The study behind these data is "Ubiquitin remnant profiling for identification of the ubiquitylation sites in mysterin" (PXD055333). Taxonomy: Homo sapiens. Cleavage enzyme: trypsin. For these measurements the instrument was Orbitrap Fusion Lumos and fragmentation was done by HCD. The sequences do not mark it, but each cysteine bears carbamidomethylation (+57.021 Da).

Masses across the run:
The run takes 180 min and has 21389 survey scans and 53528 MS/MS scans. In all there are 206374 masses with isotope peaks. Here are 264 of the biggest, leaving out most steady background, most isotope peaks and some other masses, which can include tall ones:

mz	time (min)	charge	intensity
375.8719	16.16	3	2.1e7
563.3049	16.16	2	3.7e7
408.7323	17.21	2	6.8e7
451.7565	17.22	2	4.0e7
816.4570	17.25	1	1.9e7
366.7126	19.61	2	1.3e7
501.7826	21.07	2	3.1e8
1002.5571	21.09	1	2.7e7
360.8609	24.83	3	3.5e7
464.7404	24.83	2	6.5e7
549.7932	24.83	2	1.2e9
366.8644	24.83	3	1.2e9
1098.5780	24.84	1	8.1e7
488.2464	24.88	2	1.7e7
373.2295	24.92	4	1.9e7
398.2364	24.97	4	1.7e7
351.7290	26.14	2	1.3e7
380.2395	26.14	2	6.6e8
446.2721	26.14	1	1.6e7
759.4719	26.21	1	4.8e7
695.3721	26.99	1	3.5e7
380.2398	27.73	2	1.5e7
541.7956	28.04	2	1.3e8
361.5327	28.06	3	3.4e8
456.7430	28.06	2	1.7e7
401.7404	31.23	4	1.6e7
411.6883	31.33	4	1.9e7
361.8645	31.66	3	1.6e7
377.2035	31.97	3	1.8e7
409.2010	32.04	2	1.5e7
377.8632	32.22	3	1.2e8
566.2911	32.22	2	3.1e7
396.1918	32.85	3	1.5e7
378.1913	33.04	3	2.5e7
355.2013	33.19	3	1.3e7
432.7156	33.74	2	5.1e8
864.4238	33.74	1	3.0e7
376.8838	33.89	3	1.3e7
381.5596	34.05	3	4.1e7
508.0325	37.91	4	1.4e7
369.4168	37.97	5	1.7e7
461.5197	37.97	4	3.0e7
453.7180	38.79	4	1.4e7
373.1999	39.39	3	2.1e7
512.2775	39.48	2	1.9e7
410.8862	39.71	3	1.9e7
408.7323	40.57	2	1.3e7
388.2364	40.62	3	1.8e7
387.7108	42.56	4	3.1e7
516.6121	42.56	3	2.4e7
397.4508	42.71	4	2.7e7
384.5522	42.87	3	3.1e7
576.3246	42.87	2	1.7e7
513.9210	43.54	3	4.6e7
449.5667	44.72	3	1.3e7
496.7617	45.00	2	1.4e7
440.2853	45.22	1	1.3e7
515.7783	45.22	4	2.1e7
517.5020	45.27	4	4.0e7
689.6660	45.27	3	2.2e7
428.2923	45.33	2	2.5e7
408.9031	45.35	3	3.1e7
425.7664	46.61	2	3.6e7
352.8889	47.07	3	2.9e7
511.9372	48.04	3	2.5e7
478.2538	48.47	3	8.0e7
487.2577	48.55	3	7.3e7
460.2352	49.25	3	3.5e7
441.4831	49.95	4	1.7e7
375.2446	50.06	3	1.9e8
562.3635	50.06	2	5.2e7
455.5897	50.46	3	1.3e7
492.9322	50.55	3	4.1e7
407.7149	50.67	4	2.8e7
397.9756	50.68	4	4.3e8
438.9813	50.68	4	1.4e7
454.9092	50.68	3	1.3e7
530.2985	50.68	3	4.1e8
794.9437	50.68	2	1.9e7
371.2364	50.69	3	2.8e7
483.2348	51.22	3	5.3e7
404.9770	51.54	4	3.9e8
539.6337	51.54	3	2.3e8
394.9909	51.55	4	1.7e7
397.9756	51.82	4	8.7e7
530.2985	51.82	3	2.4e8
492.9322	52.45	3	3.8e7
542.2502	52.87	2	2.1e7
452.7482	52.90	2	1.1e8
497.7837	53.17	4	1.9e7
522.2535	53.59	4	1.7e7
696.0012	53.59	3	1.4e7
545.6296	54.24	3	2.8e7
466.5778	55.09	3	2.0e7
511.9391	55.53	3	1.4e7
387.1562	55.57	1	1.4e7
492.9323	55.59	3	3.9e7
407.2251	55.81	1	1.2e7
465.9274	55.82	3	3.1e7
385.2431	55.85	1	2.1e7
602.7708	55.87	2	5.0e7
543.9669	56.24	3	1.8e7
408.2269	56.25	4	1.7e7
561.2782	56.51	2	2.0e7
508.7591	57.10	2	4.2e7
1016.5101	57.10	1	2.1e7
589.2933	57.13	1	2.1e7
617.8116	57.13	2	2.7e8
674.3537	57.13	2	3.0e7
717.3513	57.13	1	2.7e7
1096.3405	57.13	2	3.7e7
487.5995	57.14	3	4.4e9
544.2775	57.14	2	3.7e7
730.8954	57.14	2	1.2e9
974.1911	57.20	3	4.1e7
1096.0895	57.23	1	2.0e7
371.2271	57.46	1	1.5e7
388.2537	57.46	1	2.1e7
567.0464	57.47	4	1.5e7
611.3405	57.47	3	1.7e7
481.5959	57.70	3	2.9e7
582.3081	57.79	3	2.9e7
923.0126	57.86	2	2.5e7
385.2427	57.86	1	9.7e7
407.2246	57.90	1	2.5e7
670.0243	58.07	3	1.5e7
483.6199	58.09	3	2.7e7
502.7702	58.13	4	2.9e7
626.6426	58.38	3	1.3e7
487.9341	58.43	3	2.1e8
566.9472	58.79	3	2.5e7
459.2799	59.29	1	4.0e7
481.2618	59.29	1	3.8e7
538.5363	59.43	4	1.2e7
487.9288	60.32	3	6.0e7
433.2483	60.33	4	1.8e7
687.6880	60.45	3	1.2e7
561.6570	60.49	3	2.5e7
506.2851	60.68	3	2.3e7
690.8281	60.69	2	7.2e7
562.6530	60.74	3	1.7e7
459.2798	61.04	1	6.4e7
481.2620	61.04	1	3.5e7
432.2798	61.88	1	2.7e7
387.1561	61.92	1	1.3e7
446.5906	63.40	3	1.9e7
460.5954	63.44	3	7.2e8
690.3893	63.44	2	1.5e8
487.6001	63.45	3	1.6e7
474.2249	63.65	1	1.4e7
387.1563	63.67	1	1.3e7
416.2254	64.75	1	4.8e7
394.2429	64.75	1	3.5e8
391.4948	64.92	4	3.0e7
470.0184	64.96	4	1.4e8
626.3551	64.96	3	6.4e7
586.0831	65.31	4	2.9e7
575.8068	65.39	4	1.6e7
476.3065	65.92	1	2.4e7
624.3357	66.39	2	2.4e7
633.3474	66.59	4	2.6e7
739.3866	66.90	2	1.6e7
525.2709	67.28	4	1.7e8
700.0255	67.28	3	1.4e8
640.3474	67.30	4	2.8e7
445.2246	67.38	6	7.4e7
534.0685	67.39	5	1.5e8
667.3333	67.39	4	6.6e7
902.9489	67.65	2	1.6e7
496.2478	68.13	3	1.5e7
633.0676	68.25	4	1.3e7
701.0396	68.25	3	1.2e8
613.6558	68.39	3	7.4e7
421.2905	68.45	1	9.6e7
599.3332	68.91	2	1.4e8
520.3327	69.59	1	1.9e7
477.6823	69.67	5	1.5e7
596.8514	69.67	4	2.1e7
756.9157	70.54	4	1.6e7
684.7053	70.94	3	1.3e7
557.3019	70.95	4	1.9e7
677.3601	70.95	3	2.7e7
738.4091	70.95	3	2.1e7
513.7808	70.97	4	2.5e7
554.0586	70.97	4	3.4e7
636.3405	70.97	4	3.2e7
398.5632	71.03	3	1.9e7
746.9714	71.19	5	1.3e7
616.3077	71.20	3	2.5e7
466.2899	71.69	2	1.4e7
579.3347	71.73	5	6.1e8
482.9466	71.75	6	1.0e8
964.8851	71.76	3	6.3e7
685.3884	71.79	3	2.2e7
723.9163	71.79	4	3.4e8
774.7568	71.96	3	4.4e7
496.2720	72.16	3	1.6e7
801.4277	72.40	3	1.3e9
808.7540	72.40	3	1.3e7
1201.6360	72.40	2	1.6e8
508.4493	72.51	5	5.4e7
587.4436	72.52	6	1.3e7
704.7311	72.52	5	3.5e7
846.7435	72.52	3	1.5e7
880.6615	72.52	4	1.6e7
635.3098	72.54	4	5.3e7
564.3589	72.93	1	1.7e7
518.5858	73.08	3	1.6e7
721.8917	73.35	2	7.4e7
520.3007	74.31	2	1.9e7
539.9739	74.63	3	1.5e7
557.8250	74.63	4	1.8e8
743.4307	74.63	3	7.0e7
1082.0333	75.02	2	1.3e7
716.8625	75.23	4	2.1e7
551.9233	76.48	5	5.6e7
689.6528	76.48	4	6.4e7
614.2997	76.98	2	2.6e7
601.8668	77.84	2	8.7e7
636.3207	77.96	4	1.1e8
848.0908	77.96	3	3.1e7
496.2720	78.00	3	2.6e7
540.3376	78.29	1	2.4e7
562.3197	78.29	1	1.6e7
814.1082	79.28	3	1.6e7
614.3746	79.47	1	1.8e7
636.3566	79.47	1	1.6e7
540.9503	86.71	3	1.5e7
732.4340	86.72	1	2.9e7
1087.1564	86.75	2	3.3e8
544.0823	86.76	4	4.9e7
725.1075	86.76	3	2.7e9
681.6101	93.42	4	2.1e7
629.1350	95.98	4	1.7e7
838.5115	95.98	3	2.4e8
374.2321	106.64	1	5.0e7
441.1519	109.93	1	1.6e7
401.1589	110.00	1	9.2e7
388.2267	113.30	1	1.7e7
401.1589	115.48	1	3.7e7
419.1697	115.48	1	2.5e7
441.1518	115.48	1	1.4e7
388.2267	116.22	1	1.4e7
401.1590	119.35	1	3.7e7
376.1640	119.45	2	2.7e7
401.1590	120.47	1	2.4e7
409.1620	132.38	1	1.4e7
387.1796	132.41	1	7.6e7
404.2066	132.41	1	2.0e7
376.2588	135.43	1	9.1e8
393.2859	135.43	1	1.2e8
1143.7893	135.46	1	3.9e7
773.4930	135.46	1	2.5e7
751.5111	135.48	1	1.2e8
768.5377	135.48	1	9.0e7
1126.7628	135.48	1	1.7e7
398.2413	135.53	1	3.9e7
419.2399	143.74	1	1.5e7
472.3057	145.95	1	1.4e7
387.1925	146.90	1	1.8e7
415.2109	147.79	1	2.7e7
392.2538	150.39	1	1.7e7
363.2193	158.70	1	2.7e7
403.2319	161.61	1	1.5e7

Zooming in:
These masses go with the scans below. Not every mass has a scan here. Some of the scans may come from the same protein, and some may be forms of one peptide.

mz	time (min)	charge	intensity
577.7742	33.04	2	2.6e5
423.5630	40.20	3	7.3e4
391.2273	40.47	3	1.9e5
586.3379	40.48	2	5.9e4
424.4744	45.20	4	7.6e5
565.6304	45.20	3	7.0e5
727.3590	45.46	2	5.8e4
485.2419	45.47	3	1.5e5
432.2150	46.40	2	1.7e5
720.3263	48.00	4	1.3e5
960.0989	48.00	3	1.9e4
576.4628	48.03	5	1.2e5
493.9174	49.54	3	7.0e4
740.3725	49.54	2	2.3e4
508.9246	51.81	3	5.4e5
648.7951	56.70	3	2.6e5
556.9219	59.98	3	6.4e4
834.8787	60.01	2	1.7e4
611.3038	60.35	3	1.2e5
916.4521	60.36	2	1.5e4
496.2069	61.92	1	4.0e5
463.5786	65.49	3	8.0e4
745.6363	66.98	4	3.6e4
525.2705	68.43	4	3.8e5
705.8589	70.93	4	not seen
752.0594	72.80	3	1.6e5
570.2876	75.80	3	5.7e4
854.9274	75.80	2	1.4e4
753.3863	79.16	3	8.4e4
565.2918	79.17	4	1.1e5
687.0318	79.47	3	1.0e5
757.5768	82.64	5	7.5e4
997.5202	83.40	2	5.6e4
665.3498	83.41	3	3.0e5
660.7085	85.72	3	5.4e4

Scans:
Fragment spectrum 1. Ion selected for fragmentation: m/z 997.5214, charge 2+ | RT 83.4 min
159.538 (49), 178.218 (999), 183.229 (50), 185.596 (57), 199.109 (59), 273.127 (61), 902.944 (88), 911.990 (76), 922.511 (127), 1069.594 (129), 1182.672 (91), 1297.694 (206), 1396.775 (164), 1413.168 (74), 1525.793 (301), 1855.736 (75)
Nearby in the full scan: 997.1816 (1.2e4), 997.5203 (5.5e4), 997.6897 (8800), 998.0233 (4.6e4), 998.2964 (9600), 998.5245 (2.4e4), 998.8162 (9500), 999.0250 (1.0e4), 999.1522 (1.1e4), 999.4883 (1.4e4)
Top hit: GNPTVEVDLFTSK(gg)GLFR
Confidence: good
Other candidates: none found
Labelled peaks:
ion	m/z
int PT	199.11
y15^2	911.99
y7	922.51
y8	1069.59
y9	1182.67
y10	1297.69
y11	1396.78
y12	1525.79

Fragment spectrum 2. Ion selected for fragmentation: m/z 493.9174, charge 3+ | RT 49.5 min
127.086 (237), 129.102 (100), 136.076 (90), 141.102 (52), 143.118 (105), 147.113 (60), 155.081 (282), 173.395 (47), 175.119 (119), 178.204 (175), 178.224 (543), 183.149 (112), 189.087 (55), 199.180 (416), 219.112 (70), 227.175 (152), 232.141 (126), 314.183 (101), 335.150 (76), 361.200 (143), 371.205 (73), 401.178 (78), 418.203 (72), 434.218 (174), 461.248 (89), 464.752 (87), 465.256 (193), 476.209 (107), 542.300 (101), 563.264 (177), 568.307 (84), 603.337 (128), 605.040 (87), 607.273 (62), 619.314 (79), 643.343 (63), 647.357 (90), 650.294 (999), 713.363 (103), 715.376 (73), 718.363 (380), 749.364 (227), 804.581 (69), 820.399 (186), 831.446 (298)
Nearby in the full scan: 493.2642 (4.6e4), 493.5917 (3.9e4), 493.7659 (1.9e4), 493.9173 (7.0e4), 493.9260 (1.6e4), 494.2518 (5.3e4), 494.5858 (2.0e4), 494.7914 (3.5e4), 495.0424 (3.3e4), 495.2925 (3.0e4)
Top hit: QAAFK(gg)AVSEVCR
Confidence: firm
Other candidates: none found
Labelled peaks:
ion	m/z
y1	175.12
y2	335.15
b4-NH3	401.18
b4	418.20
y3	434.22
int AFK(gg)	461.25
y4	563.26
y5	650.29
b6-H2O	713.36
y6	749.36
y7	820.40

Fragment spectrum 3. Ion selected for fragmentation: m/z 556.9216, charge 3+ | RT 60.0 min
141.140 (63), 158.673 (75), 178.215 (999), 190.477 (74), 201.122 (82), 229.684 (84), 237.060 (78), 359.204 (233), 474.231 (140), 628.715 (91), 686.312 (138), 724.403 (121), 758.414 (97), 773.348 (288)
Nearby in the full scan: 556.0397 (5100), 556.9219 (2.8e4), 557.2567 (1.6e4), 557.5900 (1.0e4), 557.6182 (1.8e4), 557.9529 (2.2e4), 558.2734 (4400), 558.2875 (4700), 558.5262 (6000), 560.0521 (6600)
Top hit: YDLDFK(gg)SPDDPSR
Confidence: good
Other candidates: none found
Labelled peaks:
ion	m/z
y3	359.20
y4	474.23
y6	686.31
y7	773.35

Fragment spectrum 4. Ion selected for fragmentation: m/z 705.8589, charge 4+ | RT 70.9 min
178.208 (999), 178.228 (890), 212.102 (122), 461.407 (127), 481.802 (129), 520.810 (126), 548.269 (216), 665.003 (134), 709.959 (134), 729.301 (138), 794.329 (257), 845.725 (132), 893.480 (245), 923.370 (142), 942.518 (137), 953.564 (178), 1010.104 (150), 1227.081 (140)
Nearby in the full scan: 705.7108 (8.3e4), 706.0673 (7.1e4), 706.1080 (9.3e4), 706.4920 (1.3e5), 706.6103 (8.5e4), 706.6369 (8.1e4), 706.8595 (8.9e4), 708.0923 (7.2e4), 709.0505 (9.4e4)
Top hit: K(gg)LNVTEQEKIDKLMIEMDGTENK
Confidence: speculative
Other candidates: KLNVTEQEK(gg)IDKLMIEMDGTENK - speculative; KLNVTEQEKIDK(gg)LMIEMDGTENK - speculative
Labelled peaks (best match):
ion	m/z
y5	548.27
y7	794.33
y8	923.37

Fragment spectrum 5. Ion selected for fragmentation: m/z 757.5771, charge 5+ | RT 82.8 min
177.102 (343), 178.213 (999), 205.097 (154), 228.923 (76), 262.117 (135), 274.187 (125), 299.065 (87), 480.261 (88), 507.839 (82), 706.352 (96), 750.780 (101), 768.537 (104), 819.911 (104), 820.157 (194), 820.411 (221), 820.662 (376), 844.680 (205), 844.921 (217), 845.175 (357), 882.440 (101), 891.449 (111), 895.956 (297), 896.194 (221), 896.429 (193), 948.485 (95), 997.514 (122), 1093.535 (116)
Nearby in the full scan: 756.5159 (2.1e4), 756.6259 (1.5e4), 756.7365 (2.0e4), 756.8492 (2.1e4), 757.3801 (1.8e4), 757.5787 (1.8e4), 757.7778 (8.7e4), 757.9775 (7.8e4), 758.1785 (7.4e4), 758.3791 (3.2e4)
Top hit: not identified

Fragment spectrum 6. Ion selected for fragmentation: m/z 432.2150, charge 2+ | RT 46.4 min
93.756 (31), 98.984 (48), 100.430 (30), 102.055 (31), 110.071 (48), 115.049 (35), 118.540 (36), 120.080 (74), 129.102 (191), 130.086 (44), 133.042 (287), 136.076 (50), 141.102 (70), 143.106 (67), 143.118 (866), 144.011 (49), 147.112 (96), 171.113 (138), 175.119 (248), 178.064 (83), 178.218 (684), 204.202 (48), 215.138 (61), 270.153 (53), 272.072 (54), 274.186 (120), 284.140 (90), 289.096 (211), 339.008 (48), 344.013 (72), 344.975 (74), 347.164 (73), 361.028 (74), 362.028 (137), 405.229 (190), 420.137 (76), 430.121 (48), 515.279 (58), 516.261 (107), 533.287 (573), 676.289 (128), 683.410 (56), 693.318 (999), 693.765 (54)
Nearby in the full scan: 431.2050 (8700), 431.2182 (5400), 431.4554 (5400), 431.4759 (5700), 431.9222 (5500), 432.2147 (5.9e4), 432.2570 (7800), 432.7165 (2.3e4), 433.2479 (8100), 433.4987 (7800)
Top hit: GLCQMVR
Confidence: good
Other candidates: none found
Labelled peaks:
ion	m/z
immonium C(cam)	133.04
a2	143.12
b2	171.11
y1	175.12
y2	274.19
int CQ	289.10
y5^2	347.16
y3	405.23
int CQM	420.14
y4-H2O	515.28
y4-NH3	516.26
y4	533.29
y5-NH3	676.29
y5	693.32

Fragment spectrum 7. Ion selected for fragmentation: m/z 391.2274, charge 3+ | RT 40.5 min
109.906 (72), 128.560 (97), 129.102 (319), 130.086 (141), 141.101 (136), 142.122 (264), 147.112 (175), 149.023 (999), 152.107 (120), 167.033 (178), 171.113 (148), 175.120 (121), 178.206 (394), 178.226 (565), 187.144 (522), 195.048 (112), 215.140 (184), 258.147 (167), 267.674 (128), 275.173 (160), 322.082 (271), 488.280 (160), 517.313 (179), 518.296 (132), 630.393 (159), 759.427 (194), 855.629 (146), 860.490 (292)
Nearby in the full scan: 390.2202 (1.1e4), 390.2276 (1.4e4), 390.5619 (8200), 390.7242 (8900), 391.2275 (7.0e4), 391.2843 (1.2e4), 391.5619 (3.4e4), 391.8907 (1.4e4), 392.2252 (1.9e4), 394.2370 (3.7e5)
Top hit: LTPTELK(gg)QK
Confidence: firm
Other candidates: none found
Labelled peaks:
ion	m/z
y1-H2O	129.10
y1-NH3	130.09
y1	147.11
a2	187.14
b2	215.14
y2-NH3	258.15
y2	275.17
y3	517.31
y4	630.39
y5	759.43
y6	860.49

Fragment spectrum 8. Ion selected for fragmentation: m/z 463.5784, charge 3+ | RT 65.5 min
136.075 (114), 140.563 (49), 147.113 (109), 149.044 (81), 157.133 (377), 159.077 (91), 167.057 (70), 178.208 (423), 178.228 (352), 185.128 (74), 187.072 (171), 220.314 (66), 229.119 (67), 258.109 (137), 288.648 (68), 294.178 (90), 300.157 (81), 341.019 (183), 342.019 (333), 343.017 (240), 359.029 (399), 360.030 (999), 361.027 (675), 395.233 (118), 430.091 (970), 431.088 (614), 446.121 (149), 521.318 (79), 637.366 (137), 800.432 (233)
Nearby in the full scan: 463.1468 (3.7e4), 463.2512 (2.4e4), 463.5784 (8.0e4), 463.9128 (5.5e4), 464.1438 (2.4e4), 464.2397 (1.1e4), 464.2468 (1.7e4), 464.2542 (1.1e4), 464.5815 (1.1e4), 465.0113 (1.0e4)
Top hit: ALDAAFYK(gg)TFK
Confidence: firm
Other candidates: none found
Labelled peaks:
ion	m/z
immonium Y	136.08
y1	147.11
a2	157.13
b2	185.13
y2	294.18
b3	300.16
y3	395.23
y4	637.37
y5	800.43

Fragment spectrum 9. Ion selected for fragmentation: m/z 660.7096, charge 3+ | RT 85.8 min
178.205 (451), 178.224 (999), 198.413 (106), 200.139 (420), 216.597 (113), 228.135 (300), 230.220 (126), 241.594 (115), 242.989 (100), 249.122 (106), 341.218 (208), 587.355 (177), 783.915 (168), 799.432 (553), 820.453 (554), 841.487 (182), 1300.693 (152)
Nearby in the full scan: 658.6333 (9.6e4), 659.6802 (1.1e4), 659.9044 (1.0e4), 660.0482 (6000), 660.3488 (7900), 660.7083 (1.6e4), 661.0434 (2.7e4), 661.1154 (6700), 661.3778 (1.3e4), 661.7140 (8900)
Top hit: NLIPK(gg)LTSSLPDVEALR
Confidence: good
Other candidates: none found
Labelled peaks:
ion	m/z
a2	200.14
b2	228.14
b3	341.22
y5	587.36
y7	799.43
y14^2	820.45
y12	1300.69

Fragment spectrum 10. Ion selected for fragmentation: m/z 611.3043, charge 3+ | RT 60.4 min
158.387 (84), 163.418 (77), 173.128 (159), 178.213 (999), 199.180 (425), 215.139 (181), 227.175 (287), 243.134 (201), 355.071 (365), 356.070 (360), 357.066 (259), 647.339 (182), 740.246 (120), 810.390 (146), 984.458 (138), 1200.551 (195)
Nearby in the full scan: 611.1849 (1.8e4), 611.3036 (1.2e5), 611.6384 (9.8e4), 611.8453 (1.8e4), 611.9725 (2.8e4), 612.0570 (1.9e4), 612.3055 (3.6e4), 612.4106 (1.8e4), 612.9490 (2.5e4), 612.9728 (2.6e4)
Top hit: LLLEYTDSSYEEK(gg)K
Confidence: good
Other candidates: LLLEYTDSSYEEKK(gg) - speculative
Labelled peaks (best match):
ion	m/z
a2	199.18
b2	227.18
y4	647.34
y5	810.39
y7	984.46
y9	1200.55

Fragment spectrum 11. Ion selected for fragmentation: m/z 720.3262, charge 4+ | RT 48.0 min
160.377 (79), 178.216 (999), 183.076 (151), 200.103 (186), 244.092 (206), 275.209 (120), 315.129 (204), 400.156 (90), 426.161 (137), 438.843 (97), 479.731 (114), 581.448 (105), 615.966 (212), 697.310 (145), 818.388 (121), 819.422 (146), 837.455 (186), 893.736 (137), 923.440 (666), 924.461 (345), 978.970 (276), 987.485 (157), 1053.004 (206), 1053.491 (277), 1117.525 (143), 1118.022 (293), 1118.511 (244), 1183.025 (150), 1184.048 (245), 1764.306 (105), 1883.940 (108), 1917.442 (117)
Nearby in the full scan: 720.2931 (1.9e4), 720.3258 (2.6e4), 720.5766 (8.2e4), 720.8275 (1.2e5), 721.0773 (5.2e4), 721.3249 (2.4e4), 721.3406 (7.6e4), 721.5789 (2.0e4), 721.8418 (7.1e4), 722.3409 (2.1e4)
Top hit: AQDGAAMEMQPLK(gg)SEEGGDGDEKDKK
Confidence: good
Other candidates: none found
Labelled peaks:
ion	m/z
b2-NH3	183.08
b2	200.10
int QD	244.09
y2	275.21
b3	315.13
b5-NH3	426.16
y16^3	615.97
y13^2	697.31
y14^2	818.39
y7	819.42
y24^3	893.74
y16^2	923.44
y17-NH3^2	978.97
y17^2	987.49
y18^2	1053.00
y19^2	1117.53
y19^2 M+1	1118.02
y20^2	1183.03

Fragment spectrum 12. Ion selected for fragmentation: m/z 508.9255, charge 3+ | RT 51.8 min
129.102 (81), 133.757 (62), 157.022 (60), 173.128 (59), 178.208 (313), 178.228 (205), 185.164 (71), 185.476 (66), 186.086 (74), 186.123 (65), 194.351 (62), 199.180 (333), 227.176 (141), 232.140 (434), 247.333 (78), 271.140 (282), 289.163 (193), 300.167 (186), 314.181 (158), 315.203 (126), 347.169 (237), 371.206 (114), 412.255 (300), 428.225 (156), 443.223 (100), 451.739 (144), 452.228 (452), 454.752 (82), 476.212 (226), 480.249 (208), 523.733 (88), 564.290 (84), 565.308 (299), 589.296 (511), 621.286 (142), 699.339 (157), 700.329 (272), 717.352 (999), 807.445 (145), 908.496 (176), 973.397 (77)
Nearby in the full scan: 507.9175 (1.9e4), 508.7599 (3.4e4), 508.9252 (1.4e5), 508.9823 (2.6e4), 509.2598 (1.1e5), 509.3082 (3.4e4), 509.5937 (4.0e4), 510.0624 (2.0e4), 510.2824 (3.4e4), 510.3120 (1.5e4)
Top hit: GGAGVGSMTK(gg)IYGGR
Confidence: firm
Other candidates: none found
Labelled peaks:
ion	m/z
b3	186.09
y2	232.14
y3	289.16
y4	452.23
y7^2	454.75
y5	565.31
y6	807.45
y7	908.50

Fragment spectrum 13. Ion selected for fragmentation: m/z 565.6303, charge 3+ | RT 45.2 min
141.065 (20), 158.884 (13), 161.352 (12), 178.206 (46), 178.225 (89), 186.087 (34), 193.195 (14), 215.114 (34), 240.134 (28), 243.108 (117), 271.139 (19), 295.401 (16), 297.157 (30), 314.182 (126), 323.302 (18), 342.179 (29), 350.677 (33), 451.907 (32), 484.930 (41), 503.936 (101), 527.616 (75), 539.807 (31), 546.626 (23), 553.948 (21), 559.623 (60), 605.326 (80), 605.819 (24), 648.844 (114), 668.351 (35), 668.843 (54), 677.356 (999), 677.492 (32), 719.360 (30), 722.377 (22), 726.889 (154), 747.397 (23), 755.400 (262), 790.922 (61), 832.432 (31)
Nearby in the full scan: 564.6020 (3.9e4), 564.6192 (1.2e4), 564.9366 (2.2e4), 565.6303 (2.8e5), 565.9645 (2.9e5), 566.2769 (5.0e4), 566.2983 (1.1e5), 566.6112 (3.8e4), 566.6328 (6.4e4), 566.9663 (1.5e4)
Top hit: GGAGVGSMTKIYGGRQR
Confidence: good
Other candidates: none found
Labelled peaks:
ion	m/z
b3	186.09
a4	215.11
b4	243.11
a5	314.18
b5	342.18
y14^3	503.94
y15^3	527.62
y9^2	539.81
y16^3	546.63
precursor-H2O^3	559.62
y10^2	605.33
y11^2	648.84
y12-H2O^2	668.35
y12-NH3^2	668.84
y12^2	677.36
y6-NH3	719.36
y13^2	726.89
y14^2	755.40
y15^2	790.92

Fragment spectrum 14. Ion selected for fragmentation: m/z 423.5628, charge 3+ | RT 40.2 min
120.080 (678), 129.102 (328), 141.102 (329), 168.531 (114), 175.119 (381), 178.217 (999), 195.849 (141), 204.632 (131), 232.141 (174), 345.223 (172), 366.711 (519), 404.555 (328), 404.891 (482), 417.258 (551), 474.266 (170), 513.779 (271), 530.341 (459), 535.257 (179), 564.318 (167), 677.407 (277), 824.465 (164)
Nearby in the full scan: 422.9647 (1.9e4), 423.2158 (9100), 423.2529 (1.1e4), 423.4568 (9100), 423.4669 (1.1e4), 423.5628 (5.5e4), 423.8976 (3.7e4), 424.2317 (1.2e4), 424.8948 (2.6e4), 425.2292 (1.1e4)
Top hit: K(gg)SDFFINKR
Confidence: firm
Other candidates: none found
Labelled peaks:
ion	m/z
immonium F	120.08
y1	175.12
y3	417.26
y8^2	513.78
y4	530.34
y5	677.41
y6	824.47

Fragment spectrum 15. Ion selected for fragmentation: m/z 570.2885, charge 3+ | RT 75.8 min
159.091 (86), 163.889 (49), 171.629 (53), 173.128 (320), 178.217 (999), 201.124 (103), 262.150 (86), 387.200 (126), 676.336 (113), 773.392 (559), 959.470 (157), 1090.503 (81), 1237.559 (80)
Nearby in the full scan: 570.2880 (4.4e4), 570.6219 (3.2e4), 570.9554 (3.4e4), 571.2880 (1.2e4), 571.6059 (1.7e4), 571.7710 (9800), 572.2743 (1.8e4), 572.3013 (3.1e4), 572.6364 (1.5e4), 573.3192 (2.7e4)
Top hit: SLTAVFMWPGK(gg)DSR
Confidence: firm
Other candidates: none found
Labelled peaks:
ion	m/z
immonium W	159.09
a2	173.13
b2	201.12
y2	262.15
y6^2	387.20
y5	676.34
y6	773.39
y7	959.47
y8	1090.50
y9	1237.56

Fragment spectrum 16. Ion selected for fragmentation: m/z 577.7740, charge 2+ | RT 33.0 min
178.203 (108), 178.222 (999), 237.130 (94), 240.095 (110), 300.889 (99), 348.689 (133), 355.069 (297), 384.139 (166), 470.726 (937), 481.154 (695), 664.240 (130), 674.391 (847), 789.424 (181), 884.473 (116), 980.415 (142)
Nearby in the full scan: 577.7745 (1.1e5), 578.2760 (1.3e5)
Top hit: no confident match

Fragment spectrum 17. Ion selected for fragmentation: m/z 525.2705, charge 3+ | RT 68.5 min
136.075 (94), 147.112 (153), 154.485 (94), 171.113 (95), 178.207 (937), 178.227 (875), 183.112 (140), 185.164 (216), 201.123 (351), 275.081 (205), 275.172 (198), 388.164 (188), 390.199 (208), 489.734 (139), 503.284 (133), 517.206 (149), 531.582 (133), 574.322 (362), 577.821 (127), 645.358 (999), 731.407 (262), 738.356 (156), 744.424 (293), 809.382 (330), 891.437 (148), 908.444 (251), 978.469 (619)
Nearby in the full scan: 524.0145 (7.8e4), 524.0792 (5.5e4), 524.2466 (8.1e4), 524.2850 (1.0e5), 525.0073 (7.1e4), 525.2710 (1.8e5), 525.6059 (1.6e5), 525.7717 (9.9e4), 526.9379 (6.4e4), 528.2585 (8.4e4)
Top hit: NCLEK(gg)AVAALDGAK
Confidence: firm
Other candidates: none found
Labelled peaks:
ion	m/z
y1	147.11
int AV	171.11
y2-NH3	201.12
b2	275.08
y3	275.17
b3	388.16
y4	390.20
y5	503.28
b4	517.21
y6	574.32
y7	645.36
y8	744.42

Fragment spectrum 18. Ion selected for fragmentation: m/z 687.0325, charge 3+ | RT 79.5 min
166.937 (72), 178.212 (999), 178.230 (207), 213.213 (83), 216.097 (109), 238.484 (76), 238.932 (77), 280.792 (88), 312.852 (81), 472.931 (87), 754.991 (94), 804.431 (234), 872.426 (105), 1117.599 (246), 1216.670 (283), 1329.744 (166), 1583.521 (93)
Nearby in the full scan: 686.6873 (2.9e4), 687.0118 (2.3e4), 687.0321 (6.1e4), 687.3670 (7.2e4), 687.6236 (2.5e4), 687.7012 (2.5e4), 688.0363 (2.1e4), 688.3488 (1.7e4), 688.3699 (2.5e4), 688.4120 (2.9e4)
Top hit: SGASEANLIVAK(gg)SWADVVK
Confidence: good
Other candidates: none found
Labelled peaks:
ion	m/z
b3	216.10
y7	804.43
y9	1117.60
y10	1216.67
y11	1329.74

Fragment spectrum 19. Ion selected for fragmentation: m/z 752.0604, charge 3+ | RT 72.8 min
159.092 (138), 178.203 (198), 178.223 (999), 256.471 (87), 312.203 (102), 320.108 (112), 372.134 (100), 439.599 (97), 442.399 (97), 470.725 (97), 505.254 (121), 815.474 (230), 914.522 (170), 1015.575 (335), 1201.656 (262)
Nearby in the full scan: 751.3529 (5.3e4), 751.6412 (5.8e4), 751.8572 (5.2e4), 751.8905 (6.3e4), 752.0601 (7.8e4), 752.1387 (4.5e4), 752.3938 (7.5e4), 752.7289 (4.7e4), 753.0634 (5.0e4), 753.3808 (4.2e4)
Top hit: CPNPTK(gg)QIWTVNEALIQK
Confidence: good
Other candidates: none found
Labelled peaks:
ion	m/z
immonium W	159.09
b3	372.13
b7^2	470.73
y7	815.47
y8	914.52
y9	1015.58
y10	1201.66

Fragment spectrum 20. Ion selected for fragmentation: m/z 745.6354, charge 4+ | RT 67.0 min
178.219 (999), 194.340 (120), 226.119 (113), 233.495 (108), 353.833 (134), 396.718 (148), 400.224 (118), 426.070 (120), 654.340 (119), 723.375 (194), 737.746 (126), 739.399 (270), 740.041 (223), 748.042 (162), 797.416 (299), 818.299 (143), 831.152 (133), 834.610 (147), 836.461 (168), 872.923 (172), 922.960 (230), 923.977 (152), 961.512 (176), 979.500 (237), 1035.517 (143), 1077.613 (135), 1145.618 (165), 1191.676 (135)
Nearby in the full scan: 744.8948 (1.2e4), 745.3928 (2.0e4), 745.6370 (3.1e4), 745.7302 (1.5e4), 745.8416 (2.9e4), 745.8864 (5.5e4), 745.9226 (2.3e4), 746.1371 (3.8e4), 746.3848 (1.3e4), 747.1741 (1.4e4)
Top hit: TPVK(gg)EQPQLTSTCHIAISNSENLLGK
Confidence: tentative
Other candidates: none found
Labelled peaks:
ion	m/z
b6	797.42
y17^2	922.96
y9	961.51
y18^2	979.50
y11	1145.62

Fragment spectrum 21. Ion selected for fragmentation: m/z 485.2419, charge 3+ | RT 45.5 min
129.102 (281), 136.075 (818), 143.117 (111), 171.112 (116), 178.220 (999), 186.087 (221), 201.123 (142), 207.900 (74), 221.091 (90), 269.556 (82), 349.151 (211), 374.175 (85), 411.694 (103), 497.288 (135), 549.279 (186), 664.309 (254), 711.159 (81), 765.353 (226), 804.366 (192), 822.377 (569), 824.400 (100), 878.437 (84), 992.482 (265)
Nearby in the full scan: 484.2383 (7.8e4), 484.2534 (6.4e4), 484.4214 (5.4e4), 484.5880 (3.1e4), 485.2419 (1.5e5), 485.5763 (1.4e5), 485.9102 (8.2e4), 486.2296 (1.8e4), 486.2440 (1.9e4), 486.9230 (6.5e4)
Top hit: YGQLGLGTDCK(gg)K
Confidence: firm
Other candidates: none found
Labelled peaks:
ion	m/z
y1-H2O	129.10
immonium Y	136.08
int LG-CO	143.12
int LG	171.11
int GQ	186.09
b2	221.09
b3	349.15
y5-H2O^2	374.18
y6^2	411.69
y3	549.28
y4	664.31
y5	765.35
y6-H2O	804.37
y6	822.38
y8	992.48

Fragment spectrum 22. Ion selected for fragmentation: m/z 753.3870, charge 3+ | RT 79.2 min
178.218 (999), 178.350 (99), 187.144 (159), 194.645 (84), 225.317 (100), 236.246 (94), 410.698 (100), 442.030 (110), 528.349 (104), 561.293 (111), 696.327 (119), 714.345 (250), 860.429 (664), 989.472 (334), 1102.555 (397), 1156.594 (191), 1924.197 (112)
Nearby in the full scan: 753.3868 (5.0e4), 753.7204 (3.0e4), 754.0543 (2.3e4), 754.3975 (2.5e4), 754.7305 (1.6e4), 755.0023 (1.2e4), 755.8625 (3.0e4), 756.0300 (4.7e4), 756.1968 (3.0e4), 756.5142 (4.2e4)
Top hit: DRDDIVK(gg)TVIEPMASEGLR
Confidence: good
Other candidates: none found
Labelled peaks:
ion	m/z
y5	561.29
b6-H2O	696.33
b6	714.35
y8	860.43
y9	989.47
y10	1102.56
b9	1156.59

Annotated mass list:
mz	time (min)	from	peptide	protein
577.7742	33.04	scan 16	unknown	-
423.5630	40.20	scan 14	K(gg)SDFFINKR	HERC4
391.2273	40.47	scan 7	LTPTELK(gg)QK	PAPSS1
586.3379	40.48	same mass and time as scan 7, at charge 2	LTPTELK(gg)QK	PAPSS1
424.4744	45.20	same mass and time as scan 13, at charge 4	GGAGVGSMTKIYGGRQR	RPS19
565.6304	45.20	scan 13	GGAGVGSMTKIYGGRQR	RPS19
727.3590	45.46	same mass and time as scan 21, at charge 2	YGQLGLGTDCK(gg)K	HERC4
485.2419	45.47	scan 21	YGQLGLGTDCK(gg)K	HERC4
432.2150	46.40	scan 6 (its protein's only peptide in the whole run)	GLCQMVR	RIMBP3 (or a close relative) (rests on one peptide)
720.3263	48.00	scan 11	AQDGAAMEMQPLK(gg)SEEGGDGDEKDKK	ATP2B1
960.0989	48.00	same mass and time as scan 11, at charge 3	AQDGAAMEMQPLK(gg)SEEGGDGDEKDKK	ATP2B1
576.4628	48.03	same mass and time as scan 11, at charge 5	AQDGAAMEMQPLK(gg)SEEGGDGDEKDKK	ATP2B1
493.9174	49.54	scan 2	QAAFK(gg)AVSEVCR	RO60
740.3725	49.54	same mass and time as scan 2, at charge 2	QAAFK(gg)AVSEVCR	RO60
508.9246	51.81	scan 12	GGAGVGSMTK(gg)IYGGR	RPS19
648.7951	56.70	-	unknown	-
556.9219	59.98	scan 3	YDLDFK(gg)SPDDPSR	ENO1
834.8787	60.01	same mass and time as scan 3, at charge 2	YDLDFK(gg)SPDDPSR	ENO1
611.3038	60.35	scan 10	LLLEYTDSSYEEK(gg)K (site uncertain)	GSTM2 (or a close relative)
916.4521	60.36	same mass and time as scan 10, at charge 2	LLLEYTDSSYEEK(gg)K (site uncertain)	GSTM2 (or a close relative)
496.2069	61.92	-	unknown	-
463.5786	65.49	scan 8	ALDAAFYK(gg)TFK	RO60
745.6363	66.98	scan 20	TPVK(gg)EQPQLTSTCHIAISNSENLLGK (uncertain)	MKI67, if the peptide is right
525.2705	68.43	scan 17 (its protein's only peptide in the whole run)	NCLEK(gg)AVAALDGAK	CTH (rests on one peptide)
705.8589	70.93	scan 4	K(gg)LNVTEQEKIDKLMIEMDGTENK (only a guess)	ENO1, if the peptide is right
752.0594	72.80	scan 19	CPNPTK(gg)QIWTVNEALIQK	HERC4
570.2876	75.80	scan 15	SLTAVFMWPGK(gg)DSR	SLC29A1
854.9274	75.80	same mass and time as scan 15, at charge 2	SLTAVFMWPGK(gg)DSR	SLC29A1
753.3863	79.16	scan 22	DRDDIVK(gg)TVIEPMASEGLR	ATP2B1
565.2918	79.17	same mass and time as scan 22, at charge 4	DRDDIVK(gg)TVIEPMASEGLR	ATP2B1
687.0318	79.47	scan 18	SGASEANLIVAK(gg)SWADVVK	MKI67
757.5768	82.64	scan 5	unknown	-
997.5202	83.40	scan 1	GNPTVEVDLFTSK(gg)GLFR	ENO1
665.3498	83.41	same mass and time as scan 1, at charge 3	GNPTVEVDLFTSK(gg)GLFR	ENO1
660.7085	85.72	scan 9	NLIPK(gg)LTSSLPDVEALR	HERC4

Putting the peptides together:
- Scans 1 and 3: 2 peptides of Alpha-enolase (ENO1, P06733). These scans cover residues 16-32 and 257-269 of its 434 residues. Scan 4 may belong here too.
- Scans 2 and 8: 2 peptides of RNA-binding protein RO60 (RO60, P10155). These scans cover residues 109-120 and 352-362 of its 538 residues.
- Scans 9, 14, 19 and 21: 4 peptides of Probable E3 ubiquitin-protein ligase HERC4 (HERC4, Q5GLZ8). These scans cover residues 27-35, 166-177, 392-409 and 489-505 of its 1057 residues.
- Scans 11 and 22: 2 peptides of Plasma membrane calcium-transporting ATPase 1 (ATP2B1, P20020). These scans cover residues 325-350 and 628-646 of its 1220 residues.
- Scans 12 and 13: 2 peptides of Small ribosomal subunit protein eS19 (RPS19, P39019). These scans cover residues 68-84 of its 145 residues.